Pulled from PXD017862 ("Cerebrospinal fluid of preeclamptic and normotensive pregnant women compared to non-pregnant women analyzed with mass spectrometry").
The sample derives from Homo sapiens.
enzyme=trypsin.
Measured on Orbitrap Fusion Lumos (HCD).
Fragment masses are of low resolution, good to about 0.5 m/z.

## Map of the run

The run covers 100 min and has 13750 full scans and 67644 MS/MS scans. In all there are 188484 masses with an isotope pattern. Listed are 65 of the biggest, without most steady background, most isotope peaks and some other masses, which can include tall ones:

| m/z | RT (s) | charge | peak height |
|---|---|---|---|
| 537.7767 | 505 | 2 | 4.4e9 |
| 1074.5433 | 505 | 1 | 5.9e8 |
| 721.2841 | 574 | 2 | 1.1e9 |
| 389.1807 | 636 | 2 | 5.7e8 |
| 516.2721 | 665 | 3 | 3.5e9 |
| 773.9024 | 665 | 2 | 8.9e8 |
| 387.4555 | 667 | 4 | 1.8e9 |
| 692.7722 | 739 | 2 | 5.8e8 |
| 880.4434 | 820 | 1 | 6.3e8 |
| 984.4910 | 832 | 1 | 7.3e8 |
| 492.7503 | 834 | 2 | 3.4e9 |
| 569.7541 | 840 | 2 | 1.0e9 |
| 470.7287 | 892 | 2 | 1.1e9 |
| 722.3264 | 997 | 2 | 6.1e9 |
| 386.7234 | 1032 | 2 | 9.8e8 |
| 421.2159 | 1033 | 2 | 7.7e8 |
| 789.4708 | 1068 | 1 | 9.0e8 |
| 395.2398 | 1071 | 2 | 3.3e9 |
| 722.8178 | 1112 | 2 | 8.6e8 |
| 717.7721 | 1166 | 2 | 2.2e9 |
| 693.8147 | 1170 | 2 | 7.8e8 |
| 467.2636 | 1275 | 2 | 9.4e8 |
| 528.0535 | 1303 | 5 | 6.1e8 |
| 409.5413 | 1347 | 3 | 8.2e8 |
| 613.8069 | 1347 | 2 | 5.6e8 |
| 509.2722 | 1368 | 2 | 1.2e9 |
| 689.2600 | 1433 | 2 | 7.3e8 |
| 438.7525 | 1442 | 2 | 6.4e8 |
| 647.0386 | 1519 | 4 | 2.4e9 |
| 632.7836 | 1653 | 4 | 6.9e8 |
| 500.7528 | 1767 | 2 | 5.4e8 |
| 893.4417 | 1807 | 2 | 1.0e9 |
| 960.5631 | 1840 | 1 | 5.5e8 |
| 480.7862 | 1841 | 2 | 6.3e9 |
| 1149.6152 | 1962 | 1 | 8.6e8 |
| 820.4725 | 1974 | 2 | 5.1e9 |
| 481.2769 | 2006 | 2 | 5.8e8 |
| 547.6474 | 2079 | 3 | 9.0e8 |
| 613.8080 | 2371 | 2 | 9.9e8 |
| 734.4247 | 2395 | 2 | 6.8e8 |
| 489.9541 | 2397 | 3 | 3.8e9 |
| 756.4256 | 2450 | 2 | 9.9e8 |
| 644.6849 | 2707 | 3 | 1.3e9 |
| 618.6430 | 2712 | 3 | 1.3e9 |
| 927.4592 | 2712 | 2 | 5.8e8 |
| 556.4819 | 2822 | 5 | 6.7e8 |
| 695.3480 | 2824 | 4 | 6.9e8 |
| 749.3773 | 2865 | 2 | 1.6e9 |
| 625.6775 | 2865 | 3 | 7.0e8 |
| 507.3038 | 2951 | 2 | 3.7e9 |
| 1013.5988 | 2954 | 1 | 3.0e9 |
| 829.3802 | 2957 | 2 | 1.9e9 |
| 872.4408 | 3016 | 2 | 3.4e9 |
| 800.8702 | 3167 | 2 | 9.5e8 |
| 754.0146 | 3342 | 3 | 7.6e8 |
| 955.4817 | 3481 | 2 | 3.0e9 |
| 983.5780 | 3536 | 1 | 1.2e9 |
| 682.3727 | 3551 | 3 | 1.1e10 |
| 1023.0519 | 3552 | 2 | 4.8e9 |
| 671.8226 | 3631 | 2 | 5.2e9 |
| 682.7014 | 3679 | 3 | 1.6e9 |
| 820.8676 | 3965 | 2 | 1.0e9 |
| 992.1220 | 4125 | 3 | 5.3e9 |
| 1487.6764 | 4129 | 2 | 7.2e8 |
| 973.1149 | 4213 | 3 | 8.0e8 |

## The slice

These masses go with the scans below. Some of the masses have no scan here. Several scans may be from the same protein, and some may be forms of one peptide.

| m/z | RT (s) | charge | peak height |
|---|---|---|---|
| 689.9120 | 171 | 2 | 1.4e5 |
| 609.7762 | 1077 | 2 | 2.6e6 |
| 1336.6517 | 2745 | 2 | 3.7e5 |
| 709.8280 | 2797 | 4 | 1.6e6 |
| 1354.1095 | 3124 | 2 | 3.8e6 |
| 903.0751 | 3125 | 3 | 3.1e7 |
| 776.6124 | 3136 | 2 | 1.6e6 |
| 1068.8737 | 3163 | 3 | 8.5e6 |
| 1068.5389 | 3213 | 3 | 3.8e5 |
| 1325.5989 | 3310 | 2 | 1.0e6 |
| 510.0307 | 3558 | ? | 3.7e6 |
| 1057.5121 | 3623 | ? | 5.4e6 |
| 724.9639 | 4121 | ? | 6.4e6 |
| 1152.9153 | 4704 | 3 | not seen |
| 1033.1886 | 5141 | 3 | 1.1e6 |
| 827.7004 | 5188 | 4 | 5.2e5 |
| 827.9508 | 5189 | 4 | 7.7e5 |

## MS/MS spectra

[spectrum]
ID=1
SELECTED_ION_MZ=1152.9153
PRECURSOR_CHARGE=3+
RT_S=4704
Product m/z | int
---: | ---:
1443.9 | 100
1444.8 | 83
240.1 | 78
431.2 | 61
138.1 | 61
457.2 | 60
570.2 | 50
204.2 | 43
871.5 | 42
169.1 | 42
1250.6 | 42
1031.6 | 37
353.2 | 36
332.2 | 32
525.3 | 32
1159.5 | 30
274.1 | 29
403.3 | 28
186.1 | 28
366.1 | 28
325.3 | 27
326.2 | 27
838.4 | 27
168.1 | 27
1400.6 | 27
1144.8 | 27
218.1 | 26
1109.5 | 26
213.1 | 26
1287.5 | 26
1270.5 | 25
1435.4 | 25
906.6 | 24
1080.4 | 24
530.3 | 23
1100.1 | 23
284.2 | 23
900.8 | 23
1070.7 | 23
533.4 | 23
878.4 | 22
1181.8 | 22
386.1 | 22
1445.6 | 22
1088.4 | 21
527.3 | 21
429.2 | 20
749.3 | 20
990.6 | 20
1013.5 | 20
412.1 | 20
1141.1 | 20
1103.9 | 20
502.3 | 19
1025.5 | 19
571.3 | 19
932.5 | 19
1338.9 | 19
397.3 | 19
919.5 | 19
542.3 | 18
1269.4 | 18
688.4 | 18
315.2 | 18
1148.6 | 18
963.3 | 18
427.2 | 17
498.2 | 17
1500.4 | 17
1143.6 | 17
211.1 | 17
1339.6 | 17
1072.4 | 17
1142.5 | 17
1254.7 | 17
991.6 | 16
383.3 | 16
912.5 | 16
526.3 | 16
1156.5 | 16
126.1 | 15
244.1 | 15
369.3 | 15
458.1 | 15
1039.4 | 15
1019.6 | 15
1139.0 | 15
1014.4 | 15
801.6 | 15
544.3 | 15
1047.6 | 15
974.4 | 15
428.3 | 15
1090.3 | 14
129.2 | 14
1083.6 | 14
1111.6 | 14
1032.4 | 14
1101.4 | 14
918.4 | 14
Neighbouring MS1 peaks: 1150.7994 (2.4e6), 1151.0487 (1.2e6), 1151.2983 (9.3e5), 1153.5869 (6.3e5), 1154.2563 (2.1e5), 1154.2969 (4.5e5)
First choice: GC[Carbamidomethyl]PAALPLSNLYETLGVVGSTTTQLYTDRTEK selected as M+1 [good, 85%] / anything else [speculative, 15%]
From: Transforming growth factor-beta-induced protein ig-h3 (TGFBI, Q15582)
Assignments: y26++ (1443.9); b5 (457.2); b6 (570.2); b2 (218.1); y20++ (1100.1); y4 (533.4); y21++ (1181.8); b4 (386.1); y6 (749.3); y8 (1025.5); b6 M+1 (571.3); y24++ (1338.9); b3 (315.2); y27++ (1500.4); y10 (1254.7); y7 (912.5); b5 M+1 (458.1); y1-H2O (129.2)

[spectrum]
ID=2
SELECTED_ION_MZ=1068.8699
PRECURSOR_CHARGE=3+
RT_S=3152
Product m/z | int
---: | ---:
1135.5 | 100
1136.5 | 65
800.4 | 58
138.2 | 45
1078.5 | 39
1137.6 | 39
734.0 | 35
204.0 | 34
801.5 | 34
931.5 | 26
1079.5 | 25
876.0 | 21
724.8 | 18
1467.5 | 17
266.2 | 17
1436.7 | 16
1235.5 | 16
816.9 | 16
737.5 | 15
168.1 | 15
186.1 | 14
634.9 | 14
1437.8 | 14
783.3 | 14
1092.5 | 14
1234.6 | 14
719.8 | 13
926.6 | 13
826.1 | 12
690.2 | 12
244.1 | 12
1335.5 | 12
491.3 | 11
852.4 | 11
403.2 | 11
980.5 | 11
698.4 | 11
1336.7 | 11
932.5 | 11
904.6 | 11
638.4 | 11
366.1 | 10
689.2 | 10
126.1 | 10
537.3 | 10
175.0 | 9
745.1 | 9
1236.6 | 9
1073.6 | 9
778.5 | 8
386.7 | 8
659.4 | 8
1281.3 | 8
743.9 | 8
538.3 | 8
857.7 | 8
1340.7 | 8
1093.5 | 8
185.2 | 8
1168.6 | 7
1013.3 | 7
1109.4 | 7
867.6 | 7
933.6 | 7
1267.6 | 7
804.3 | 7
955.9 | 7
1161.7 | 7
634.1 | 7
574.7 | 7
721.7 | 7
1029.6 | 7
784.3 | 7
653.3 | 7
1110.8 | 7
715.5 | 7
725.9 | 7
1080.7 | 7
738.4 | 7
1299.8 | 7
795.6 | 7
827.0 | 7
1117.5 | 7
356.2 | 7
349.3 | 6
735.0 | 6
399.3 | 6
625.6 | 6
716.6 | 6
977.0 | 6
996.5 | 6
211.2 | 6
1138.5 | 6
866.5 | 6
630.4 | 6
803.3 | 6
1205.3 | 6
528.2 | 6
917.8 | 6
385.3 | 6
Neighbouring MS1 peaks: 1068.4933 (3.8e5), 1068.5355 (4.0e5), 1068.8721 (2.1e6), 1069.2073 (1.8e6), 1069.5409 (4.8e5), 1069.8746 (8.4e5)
First choice: HQGTITVNEEGTQATTVTTVGFMPLSTQVR selected as M+1 [fair, 70%] / HQGTITVN[Deamidated]EEGTQATTVTTVGFMPLSTQVR [speculative, 5%] / anything else [speculative, 25%]
From: Heparin cofactor 2 (SERPIND1, P05546), if the peptide is right
Assignments (top candidate): y10 (1135.5); y10 M+1 (1136.5); y7 (800.4); y9 (1078.5); b14++ (734.0); y7 M+1 (801.5); y8 (931.5); y9 M+1 (1079.5); b2 (266.2); y13 (1436.7); b7 (737.5); y13 M+1 (1437.8); y7-NH3 (783.3); b10-NH3 (1092.5); y11 (1234.6); b16-H2O++ (826.1); y12 (1335.5); b9 (980.5); b13++ (698.4); y12 M+1 (1336.7); y8 M+1 (932.5); b6 (638.4); b5 (537.3); y1 (175.0); b10-NH3 M+1 (1093.5); b10 (1109.4); b12 (1267.6); b7 M+1 (738.4); y10-H2O (1117.5)

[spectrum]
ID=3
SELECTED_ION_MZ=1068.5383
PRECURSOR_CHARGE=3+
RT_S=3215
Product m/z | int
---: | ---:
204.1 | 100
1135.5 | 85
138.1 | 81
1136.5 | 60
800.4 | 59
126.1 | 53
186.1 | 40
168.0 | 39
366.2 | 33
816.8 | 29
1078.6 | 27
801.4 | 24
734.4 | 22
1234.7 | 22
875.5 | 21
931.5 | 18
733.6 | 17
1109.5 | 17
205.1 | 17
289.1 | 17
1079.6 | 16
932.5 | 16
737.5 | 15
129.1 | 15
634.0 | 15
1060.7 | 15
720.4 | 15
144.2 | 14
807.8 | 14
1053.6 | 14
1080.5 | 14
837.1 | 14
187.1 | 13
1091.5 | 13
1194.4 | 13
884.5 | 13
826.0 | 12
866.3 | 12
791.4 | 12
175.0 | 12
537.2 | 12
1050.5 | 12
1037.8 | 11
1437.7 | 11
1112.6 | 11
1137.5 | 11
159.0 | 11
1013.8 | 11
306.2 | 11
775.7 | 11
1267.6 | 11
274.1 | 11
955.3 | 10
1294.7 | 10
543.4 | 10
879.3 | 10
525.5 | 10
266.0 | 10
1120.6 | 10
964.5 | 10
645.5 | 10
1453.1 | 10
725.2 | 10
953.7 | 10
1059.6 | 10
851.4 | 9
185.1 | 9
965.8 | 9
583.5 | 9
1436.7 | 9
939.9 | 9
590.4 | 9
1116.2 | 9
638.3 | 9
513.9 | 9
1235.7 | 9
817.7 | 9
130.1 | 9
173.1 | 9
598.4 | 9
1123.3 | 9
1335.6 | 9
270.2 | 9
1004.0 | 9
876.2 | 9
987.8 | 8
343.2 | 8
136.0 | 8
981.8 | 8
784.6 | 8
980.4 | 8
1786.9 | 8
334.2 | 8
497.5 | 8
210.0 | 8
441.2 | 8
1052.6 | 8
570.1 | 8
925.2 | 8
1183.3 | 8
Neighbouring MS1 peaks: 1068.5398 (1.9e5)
First choice: HQGTITVNEEGTQATTVTTVGFMPLSTQVR [firm, 99%]
From: Heparin cofactor 2 (SERPIND1, P05546)
Assignments: y10 (1135.5); y2++ (138.1); y10 M+1 (1136.5); y7 (800.4); y9 (1078.6); y7 M+1 (801.4); y11 (1234.7); b17-H2O++ (875.5); y8 (931.5); b10 (1109.5); y9 M+1 (1079.6); b7 (737.5); b17++ (884.5); b16-H2O++ (826.0); y1 (175.0); b5 (537.2); y21++ (1112.6); b12 (1267.6); y2 (274.1); b2 (266.0); b8 (851.4); y13 (1436.7); y5 (590.4); b6 (638.3); y11 M+1 (1235.7); y12 (1335.6); b15++ (784.6); b9 (980.4)

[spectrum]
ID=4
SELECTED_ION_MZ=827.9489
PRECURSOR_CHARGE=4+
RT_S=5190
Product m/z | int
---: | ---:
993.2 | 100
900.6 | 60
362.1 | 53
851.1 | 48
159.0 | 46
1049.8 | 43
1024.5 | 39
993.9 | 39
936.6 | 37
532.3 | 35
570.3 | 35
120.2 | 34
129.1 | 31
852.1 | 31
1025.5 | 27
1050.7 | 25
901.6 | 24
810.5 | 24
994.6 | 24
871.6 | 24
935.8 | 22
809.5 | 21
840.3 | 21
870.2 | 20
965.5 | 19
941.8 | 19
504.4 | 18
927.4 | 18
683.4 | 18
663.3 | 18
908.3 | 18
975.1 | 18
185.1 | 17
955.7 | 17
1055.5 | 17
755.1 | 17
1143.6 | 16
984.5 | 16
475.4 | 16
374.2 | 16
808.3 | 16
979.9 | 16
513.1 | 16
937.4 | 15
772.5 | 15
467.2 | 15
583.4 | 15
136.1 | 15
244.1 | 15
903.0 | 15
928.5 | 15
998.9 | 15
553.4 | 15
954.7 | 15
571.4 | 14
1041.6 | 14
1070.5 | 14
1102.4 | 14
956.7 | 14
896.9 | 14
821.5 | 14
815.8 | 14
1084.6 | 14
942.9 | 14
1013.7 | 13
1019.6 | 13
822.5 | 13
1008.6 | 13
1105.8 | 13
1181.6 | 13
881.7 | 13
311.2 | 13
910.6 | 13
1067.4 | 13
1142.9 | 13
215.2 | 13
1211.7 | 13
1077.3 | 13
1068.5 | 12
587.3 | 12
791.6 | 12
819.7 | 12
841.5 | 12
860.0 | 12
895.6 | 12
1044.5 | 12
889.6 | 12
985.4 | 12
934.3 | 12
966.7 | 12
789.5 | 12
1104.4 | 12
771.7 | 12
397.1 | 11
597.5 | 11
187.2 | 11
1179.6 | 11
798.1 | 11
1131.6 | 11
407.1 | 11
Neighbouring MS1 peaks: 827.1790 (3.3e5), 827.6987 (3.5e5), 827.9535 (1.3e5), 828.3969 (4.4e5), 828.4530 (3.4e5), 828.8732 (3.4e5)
First choice: GATDNKGPVLAWINAVSAFRALEQDLPVNIK selected as M+1 [fair, 75%] / GATDN[Deamidated]KGPVLAWINAVSAFRALEQDLPVNIK [speculative, 5%] / GATDNKGPVLAWINAVSAFRALEQ[Deamidated]DLPVNIK [speculative, 5%] / anything else [speculative, 15%]
From: Beta-Ala-His dipeptidase (CNDP1, Q96KN2)
Assignments (top candidate): y18++ (993.2); y16++ (900.6); y15++ (851.1); immonium W (159.0); y19++ (1049.8); b11 (1024.5); y5 (570.3); immonium F (120.2); b2 or y1-H2O (129.1); b11 M+1 (1025.5); b9 (840.3); y6 (683.4); y9 (1055.5); b15++ (755.1); y3 (374.2); y5 M+1 (571.4); b21++ (1070.5); y20++ (1142.9); b6 (587.3); b9 M+1 (841.5)

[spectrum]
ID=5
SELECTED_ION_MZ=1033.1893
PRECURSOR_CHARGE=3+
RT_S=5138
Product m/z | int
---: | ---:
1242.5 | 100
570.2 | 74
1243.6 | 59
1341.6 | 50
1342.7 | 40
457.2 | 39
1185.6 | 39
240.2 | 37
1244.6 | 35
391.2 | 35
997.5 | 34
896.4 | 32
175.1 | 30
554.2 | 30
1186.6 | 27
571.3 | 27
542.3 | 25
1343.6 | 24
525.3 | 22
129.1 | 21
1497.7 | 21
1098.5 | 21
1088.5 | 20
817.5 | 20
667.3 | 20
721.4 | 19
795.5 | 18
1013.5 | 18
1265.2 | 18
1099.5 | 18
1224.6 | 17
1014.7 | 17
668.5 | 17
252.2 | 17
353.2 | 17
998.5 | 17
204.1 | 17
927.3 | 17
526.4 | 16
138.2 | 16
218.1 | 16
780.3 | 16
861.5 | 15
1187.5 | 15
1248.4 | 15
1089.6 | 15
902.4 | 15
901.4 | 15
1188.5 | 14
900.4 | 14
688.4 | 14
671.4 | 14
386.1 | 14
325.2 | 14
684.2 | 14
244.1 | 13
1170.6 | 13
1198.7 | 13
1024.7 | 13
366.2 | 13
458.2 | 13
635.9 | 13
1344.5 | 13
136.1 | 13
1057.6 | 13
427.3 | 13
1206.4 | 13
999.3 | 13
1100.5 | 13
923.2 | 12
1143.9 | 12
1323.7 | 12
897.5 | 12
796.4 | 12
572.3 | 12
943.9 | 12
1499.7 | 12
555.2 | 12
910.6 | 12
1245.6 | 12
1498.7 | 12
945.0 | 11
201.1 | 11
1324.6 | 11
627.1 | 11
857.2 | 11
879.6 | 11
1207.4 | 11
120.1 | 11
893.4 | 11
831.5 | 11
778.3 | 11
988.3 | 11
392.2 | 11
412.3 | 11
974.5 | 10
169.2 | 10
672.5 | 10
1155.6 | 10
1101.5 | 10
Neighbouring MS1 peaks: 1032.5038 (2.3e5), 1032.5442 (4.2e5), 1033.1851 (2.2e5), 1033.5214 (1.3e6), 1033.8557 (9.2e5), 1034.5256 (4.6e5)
First choice: GC[Carbamidomethyl]PAALPLSNLYETLGVVGSTTTQLYTDR [firm, 99%]
From: Transforming growth factor-beta-induced protein ig-h3 (TGFBI, Q15582)
Assignments: y11 (1242.5); b6 (570.2); y11 M+1 (1243.6); y12 (1341.6); y12 M+1 (1342.7); b5 (457.2); y10 (1185.6); y3 (391.2); y8 (997.5); y7 (896.4); y1 (175.1); y4 (554.2); y10 M+1 (1186.6); b6 M+1 (571.3); a6 (542.3); y14 (1497.7); y9 (1098.5); y5 or b7 (667.3); y6 (795.5); y9 M+1 (1099.5); y8 M+1 (998.5); b2 (218.1); b8 (780.3); y12++ (671.4); b4 (386.1); b5 M+1 (458.2); immonium Y (136.1); y7 M+1 (897.5); y6 M+1 (796.4); y4 M+1 (555.2); y14 M+1 (1498.7); y3 M+1 (392.2)

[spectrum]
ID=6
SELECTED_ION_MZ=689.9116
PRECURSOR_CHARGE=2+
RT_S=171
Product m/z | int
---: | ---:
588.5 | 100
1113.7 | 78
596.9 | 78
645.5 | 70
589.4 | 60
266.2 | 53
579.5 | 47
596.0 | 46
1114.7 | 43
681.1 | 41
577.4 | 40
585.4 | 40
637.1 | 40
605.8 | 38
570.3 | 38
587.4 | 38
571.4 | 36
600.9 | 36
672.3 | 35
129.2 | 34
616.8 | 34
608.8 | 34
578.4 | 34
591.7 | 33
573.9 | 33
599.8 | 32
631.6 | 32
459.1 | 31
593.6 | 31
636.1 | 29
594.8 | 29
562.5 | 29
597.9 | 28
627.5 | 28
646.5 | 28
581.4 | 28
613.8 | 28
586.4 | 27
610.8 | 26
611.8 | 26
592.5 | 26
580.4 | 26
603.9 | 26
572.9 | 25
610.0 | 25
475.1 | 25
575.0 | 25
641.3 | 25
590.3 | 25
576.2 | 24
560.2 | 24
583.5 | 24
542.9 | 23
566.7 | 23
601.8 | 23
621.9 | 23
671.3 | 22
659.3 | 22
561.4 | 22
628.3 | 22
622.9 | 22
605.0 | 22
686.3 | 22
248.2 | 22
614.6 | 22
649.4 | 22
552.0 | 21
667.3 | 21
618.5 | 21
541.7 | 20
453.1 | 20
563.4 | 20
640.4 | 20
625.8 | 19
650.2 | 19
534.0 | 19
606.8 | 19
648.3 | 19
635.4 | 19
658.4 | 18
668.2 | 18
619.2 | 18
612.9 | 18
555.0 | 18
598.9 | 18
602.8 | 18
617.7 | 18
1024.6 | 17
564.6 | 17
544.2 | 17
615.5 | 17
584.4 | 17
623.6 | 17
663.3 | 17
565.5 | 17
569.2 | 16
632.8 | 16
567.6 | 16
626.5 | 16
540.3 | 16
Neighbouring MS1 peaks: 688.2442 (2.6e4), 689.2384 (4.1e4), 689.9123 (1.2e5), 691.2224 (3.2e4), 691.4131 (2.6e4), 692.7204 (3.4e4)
First choice: HKLTVVLEAVNR [tentative, 40%] / anything else [tentative, 60%]
From: Gamma-parvin (PARVG, Q9HBI0), if the peptide is right
Assignments: y5 (588.5); y10 (1113.7); b2 (266.2); b5 (579.5); y10 M+1 (1114.7); precursor-H2O++ (681.1); y4 (459.1); b2-H2O (248.2)

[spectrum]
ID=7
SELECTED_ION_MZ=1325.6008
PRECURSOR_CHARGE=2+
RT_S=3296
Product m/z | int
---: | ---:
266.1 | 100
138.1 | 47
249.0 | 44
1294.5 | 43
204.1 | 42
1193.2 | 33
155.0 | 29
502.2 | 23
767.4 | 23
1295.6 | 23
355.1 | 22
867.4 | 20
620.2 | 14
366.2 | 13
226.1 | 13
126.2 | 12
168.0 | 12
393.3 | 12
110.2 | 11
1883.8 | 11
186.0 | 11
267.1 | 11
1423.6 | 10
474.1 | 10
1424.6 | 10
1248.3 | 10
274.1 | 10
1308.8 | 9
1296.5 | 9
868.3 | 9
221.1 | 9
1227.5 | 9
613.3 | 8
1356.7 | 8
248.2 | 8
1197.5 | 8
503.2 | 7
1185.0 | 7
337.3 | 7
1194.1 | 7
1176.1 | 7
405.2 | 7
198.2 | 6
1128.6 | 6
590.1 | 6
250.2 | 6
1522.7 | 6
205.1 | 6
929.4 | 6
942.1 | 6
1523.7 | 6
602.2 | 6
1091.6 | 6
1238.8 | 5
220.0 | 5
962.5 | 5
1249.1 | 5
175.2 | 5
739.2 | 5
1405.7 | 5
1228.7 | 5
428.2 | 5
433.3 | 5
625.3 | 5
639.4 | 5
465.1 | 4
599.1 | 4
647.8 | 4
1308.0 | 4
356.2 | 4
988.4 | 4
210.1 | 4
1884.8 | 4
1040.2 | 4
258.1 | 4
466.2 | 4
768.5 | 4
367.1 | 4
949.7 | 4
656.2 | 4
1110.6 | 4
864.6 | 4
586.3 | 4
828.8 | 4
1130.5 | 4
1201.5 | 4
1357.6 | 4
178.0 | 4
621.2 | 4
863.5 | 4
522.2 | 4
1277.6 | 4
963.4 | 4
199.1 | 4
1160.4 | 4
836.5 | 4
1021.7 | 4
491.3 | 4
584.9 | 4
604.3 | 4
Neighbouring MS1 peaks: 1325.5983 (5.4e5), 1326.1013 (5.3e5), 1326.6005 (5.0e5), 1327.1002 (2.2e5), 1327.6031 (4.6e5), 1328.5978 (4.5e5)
First choice: HQPQEFPTYVEPTNDEICEAFR [firm, 99%]
From: Vitamin D-binding protein (GC, P02774)
Assignments: b2 (266.1); b2-NH3 (249.0); y11 (1294.5); y20++ (1193.2); b6 (767.4); y11 M+1 (1295.6); y7 (867.4); b5 (620.2); y3 (393.3); y16 (1883.8); y12 (1423.6); b4-NH3 (474.1); y12 M+1 (1424.6); y21-H2O++ (1248.3); y7 M+1 (868.3); b10 (1227.5); b11 (1356.7); b2-H2O (248.2); y10 (1197.5); b9 (1128.6); y13 (1522.7); y13 M+1 (1523.7); b5-H2O (602.2); y1 (175.2); a6 (739.2); b10 M+1 (1228.7); y5 (625.3); y11++ (647.8); b6 M+1 (768.5); b11 M+1 (1357.6); b5 M+1 (621.2); y4 (522.2); y11-NH3 (1277.6); a7 (836.5); b4 (491.3)

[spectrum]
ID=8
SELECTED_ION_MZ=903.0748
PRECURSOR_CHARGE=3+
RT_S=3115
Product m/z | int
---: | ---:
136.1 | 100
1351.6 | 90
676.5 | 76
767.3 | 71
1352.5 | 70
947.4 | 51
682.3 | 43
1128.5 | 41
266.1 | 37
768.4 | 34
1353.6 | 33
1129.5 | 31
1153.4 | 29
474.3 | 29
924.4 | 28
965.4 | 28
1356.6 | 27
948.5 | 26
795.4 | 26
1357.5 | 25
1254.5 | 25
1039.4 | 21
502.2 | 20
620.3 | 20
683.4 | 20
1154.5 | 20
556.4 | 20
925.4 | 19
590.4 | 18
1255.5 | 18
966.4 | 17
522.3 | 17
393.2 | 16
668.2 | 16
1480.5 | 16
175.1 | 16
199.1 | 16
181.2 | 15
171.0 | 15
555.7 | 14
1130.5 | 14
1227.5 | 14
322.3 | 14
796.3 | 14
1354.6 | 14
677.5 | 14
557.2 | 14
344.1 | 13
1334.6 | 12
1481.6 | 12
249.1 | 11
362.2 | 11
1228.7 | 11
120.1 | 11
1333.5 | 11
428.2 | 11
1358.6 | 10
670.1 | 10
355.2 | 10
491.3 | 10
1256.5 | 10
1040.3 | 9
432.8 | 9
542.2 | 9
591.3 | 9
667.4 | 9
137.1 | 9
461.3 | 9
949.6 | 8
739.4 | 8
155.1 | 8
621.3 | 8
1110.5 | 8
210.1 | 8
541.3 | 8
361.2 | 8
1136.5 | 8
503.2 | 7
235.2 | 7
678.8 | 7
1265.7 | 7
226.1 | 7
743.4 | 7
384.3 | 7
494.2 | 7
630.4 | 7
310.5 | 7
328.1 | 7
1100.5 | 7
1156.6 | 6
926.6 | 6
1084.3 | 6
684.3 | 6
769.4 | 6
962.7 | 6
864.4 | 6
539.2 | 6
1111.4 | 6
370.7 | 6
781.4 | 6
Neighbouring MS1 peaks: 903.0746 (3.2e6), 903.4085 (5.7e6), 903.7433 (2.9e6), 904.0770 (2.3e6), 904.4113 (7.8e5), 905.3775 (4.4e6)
Compared with scan 7, the neutral mass is about 57.02 Da heavier. Shared peaks include scan 7's b5, b6, b9, b10, b11, y1, y3 and y4. Shifted by that mass, divided by the ion's charge: scan 7's y5 to 682.3, y7 to 924.4, y10 to 1254.5, y11 to 1351.6, y11++ to 676.5.
First choice: HQPQEFPTYVEPTNDEIC[Carbamidomethyl]EAFR [firm, 99%]
From: Vitamin D-binding protein (GC, P02774)
Assignments: immonium Y (136.1); y11 (1351.6); y11++ (676.5); b6 (767.3); y11 M+1 (1352.5); b8-H2O (947.4); y5 (682.3); b9 (1128.5); b2 (266.1); b6 M+1 (768.4); b9 M+1 (1129.5); y9 (1153.4); y7 (924.4); b8 (965.4); b11 (1356.6); b8-H2O M+1 (948.5); y6 (795.4); b11 M+1 (1357.5); y10 (1254.5); y8 (1039.4); b5 (620.3); y5 M+1 (683.4); y9 M+1 (1154.5); y7 M+1 (925.4); y10 M+1 (1255.5); b8 M+1 (966.4); y4 (522.3); y3 (393.2); y12 (1480.5); y1 (175.1); b10 (1227.5); y2 (322.3); y6 M+1 (796.3); y11-NH3 (1334.6); y12 M+1 (1481.6); b2-NH3 (249.1); b10 M+1 (1228.7); immonium F (120.1); y11-H2O (1333.5); b4 (491.3); y8 M+1 (1040.3); b7++ (432.8); b5 M+1 (621.3); b9-H2O (1110.5); y9-NH3 (1136.5); b11++ (678.8); b6++ (384.3); b7 (864.4); y13-H2O++ (781.4)

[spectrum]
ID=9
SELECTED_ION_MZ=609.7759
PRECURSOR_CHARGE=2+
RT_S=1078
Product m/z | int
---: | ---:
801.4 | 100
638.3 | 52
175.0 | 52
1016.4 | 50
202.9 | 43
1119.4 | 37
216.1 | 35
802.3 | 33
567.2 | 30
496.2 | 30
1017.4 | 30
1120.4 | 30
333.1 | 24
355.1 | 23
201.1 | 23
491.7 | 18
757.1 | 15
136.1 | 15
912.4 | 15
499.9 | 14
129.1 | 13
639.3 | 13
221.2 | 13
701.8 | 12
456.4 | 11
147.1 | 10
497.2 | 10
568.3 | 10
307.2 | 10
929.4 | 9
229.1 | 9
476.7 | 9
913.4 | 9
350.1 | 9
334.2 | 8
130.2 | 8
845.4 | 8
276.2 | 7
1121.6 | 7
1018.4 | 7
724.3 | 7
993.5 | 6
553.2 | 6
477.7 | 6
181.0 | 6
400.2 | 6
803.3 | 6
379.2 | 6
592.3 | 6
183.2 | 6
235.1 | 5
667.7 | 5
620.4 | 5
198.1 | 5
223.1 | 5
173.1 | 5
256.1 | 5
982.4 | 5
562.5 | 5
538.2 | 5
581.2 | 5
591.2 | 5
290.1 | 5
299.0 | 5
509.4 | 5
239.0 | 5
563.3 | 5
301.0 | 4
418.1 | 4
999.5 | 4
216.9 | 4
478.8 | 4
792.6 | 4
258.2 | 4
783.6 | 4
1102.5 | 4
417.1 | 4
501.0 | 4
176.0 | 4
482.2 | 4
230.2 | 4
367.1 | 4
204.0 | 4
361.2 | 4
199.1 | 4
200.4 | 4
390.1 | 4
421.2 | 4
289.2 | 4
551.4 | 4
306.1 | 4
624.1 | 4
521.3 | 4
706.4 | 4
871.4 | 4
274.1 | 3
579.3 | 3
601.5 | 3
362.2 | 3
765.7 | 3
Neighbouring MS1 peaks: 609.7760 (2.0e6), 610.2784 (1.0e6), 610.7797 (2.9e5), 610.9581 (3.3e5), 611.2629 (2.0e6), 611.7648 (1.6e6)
First choice: VCSQYAAYGEK [firm, 99%]
From: Vitamin D-binding protein (GC, P02774)
Assignments: y7 (801.4); y6 (638.3); a2 (175.0); y9 (1016.4); b2 (202.9); y10 (1119.4); y7 M+1 (802.3); y5 (567.2); y4 (496.2); y9 M+1 (1017.4); y10 M+1 (1120.4); y3 (333.1); immonium Y (136.1); y8-NH3 (912.4); y9-H2O++ (499.9); y1-H2O (129.1); y6 M+1 (639.3); y8-H2O++ (456.4); y1 (147.1); y4 M+1 (497.2); y5 M+1 (568.3); y8 (929.4); y8-NH3 M+1 (913.4); y2 (276.2); a5 (553.2); b5 (581.2); b3 (290.1); b4 (418.1); y9-NH3 (999.5); y10-NH3 (1102.5); a4 (390.1)

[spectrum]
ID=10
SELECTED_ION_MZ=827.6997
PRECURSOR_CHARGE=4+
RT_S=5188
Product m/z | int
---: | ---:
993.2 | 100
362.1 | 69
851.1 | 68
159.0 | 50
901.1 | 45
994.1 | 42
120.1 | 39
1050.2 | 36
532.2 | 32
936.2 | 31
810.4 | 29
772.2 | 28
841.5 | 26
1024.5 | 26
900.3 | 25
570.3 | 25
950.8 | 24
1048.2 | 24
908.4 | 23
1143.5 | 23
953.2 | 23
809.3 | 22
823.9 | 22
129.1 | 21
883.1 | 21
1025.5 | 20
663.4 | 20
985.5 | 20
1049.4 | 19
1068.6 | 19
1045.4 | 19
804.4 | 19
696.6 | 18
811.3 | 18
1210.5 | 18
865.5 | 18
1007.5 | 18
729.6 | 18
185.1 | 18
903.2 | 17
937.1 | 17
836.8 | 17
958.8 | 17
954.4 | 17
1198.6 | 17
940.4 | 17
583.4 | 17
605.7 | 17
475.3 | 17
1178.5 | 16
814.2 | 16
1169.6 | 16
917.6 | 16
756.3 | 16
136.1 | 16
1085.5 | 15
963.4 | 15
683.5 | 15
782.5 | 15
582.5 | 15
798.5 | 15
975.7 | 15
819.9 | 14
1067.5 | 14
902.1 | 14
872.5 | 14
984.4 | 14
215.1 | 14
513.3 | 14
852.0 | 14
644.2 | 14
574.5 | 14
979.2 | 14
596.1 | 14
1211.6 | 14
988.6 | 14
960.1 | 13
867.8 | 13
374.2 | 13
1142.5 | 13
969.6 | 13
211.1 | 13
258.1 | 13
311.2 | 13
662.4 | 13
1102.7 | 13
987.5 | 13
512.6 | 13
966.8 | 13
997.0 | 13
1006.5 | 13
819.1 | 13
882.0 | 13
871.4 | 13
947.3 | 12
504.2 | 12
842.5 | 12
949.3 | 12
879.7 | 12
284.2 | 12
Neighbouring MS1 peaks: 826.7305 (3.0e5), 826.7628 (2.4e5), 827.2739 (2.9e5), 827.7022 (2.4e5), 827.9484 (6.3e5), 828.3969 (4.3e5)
First choice: GATDNKGPVLAWINAVSAFRALEQDLPVNIK [firm, 99%]
From: Beta-Ala-His dipeptidase (CNDP1, Q96KN2)
Assignments: y18++ (993.2); y15++ (851.1); immonium W (159.0); immonium F (120.1); y17++ (936.2); b11 (1024.5); y5 (570.3); b2 or y1-H2O (129.1); b11 M+1 (1025.5); b16++ (804.4); b12 (1210.5); b11-NH3 (1007.5); y21++ (1178.5); y6 (683.5); y7 (798.5); b7 (644.2); b12 M+1 (1211.6); y3 (374.2); y20++ (1142.5); b13++ or y18+++ (662.4); b11-H2O (1006.5)

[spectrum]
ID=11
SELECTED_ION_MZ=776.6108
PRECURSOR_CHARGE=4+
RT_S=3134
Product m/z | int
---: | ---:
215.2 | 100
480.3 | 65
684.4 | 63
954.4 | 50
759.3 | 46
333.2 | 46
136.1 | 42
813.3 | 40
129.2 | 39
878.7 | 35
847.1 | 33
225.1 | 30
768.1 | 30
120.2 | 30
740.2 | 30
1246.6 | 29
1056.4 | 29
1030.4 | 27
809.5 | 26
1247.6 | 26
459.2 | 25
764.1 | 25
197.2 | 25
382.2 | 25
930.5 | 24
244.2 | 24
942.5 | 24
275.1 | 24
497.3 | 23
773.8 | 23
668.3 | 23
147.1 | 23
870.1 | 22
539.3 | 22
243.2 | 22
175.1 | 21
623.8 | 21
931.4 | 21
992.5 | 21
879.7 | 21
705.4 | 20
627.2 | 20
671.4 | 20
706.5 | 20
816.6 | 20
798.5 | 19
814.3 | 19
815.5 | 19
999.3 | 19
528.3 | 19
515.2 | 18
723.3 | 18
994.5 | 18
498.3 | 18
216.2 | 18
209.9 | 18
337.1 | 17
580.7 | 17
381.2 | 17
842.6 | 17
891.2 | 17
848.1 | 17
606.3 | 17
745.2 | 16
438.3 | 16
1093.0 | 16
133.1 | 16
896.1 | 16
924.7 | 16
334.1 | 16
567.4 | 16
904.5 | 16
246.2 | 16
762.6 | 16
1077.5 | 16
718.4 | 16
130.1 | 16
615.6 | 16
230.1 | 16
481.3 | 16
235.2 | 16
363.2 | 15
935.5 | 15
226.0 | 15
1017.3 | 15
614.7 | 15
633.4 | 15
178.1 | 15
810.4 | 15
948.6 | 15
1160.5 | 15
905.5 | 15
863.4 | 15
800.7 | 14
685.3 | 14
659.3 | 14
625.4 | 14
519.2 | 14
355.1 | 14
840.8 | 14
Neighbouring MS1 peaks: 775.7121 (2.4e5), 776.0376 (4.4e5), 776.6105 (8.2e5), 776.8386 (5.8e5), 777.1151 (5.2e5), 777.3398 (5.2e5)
First choice: ELSSFIDKGQELC[Carbamidomethyl]ADYSENTFTEYKK selected as M+1 [fair, 75%] / ELSSFIDKGQ[Deamidated]ELC[Carbamidomethyl]ADYSENTFTEYKK [speculative, 10%] / anything else [speculative, 15%]
From: Vitamin D-binding protein (GC, P02774)
Assignments (top candidate): a2 (215.2); y24+++ (954.4); immonium Y (136.1); y1-H2O (129.2); y14++ (878.7); y21+++ or b15++ (847.1); b2-H2O (225.1); immonium F (120.2); y10 (1246.6); y8 (1030.4); y10 M+1 (1247.6); y2 (275.1); y5 (668.3); y1 (147.1); b2 (243.2); y15+++ or y10++ (623.8); y13++ (798.5); y3 (438.3); y4 (567.4)

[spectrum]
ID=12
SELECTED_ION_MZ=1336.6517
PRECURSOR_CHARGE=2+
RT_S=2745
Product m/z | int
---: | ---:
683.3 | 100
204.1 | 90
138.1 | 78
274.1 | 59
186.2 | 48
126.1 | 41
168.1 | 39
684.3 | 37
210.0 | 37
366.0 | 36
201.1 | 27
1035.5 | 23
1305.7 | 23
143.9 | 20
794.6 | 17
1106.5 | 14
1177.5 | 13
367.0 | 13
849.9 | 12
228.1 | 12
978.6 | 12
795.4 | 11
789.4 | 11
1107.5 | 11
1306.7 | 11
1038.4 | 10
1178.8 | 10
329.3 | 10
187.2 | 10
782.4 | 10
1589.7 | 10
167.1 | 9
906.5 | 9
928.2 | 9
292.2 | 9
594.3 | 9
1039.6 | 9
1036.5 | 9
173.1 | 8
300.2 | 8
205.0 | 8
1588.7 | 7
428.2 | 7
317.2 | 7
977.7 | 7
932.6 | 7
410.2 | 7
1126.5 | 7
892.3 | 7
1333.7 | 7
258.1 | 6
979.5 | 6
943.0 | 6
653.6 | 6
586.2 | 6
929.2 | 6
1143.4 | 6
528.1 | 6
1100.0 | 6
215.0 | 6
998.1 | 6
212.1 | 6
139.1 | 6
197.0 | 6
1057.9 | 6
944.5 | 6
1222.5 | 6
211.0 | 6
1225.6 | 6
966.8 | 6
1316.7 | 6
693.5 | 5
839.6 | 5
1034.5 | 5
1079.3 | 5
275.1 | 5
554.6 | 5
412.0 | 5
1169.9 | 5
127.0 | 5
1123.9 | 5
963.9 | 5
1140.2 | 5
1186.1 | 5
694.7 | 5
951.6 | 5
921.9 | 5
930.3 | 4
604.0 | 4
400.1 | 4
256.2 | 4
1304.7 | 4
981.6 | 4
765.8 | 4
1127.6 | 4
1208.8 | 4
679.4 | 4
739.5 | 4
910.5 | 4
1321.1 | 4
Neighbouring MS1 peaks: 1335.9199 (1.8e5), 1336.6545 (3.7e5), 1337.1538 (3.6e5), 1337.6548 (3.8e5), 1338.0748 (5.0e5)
First choice: none found

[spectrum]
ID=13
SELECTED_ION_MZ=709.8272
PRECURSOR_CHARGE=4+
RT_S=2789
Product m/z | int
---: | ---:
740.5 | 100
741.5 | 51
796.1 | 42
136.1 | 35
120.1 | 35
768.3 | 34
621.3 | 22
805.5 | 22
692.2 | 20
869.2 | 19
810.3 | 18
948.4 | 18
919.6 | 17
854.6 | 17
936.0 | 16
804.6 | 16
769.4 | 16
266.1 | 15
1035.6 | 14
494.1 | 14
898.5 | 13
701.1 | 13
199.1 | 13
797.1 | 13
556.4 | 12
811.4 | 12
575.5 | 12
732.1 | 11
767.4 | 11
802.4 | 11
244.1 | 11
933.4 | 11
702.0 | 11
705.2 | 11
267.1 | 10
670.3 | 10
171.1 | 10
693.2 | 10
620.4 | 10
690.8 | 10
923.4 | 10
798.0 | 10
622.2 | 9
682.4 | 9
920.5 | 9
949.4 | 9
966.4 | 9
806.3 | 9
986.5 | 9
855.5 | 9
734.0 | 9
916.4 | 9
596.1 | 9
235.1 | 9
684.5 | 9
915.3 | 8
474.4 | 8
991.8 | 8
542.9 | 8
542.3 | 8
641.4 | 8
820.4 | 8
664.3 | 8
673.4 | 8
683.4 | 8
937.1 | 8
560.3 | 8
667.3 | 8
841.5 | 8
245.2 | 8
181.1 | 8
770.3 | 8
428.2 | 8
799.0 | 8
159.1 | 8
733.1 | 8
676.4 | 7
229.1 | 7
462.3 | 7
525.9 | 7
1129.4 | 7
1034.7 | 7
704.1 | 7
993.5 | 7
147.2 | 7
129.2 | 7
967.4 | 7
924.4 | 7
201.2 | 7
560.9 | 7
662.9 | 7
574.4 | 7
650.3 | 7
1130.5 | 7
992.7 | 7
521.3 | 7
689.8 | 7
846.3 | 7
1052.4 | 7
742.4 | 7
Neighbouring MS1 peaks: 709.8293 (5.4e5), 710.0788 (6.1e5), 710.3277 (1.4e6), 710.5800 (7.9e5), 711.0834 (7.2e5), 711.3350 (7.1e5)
First choice: HQPQ[Deamidated]EFPTYVEPTNDEIC[Carbamidomethyl]EAFRK [fair, 70%] / HQ[Deamidated]PQEFPTYVEPTNDEIC[Carbamidomethyl]EAFRK [speculative, 25%]
The doubt is over which residue is modified.
From: Vitamin D-binding protein (GC, P02774)
Assignments (top candidate): y12++ (740.5); y13-H2O++ (796.1); immonium Y (136.1); immonium F (120.1); b6 (768.3); b5 (621.3); y11++ (692.2); y6 (810.3); b8-H2O or b16-H2O++ (948.4); y14++ (854.6); y15++ (936.0); b6 M+1 (769.4); b2 (266.1); y12+++ (494.1); y7 (923.4); b5 M+1 (622.2); b8 (966.4); y16++ (986.5); y10++ (641.4); y7++ (462.3); b9 (1129.4); y1 (147.2); y1-H2O (129.2); b8 M+1 (967.4); y7 M+1 (924.4); y5 (650.3); y4 (521.3); y8 (1052.4)

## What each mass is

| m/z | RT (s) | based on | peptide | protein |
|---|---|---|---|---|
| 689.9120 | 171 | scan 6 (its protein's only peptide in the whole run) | HKLTVVLEAVNR (only a guess) | PARVG, if the peptide is right (rests on one peptide) |
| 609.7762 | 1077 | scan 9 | VCSQYAAYGEK | GC |
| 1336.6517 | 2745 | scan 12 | no label | - |
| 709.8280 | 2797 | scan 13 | HQPQ[Deamidated]EFPTYVEPTNDEIC[Carbamidomethyl]EAFRK (site uncertain) | GC |
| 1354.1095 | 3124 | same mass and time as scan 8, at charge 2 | HQPQEFPTYVEPTNDEIC[Carbamidomethyl]EAFR | GC |
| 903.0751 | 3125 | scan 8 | HQPQEFPTYVEPTNDEIC[Carbamidomethyl]EAFR | GC |
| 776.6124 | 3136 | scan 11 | ELSSFIDKGQELC[Carbamidomethyl]ADYSENTFTEYKK selected as M+1 (modification uncertain) | GC |
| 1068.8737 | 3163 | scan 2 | HQGTITVNEEGTQATTVTTVGFMPLSTQVR selected as M+1 (uncertain) | SERPIND1, if the peptide is right |
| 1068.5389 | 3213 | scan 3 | HQGTITVNEEGTQATTVTTVGFMPLSTQVR | SERPIND1 |
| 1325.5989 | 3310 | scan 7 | HQPQEFPTYVEPTNDEICEAFR | GC |
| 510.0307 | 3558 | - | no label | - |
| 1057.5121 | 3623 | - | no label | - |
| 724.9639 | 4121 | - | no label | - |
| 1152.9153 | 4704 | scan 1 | GC[Carbamidomethyl]PAALPLSNLYETLGVVGSTTTQLYTDRTEK selected as M+1 | TGFBI |
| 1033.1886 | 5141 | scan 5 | GC[Carbamidomethyl]PAALPLSNLYETLGVVGSTTTQLYTDR | TGFBI |
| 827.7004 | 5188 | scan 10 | GATDNKGPVLAWINAVSAFRALEQDLPVNIK | CNDP1 |
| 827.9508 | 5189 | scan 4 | GATDNKGPVLAWINAVSAFRALEQDLPVNIK selected as M+1 (modification uncertain) | CNDP1 |

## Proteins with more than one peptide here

- Scans 1 and 5: 2 peptides of Transforming growth factor-beta-induced protein ig-h3 (TGFBI, Q15582). These scans cover residues 96-127 of its 683 residues.
- Scans 7, 8, 9, 11 and 13: 4 peptides of Vitamin D-binding protein (GC, P02774). These scans cover residues 128-150, 219-229 and 395-420 of its 474 residues.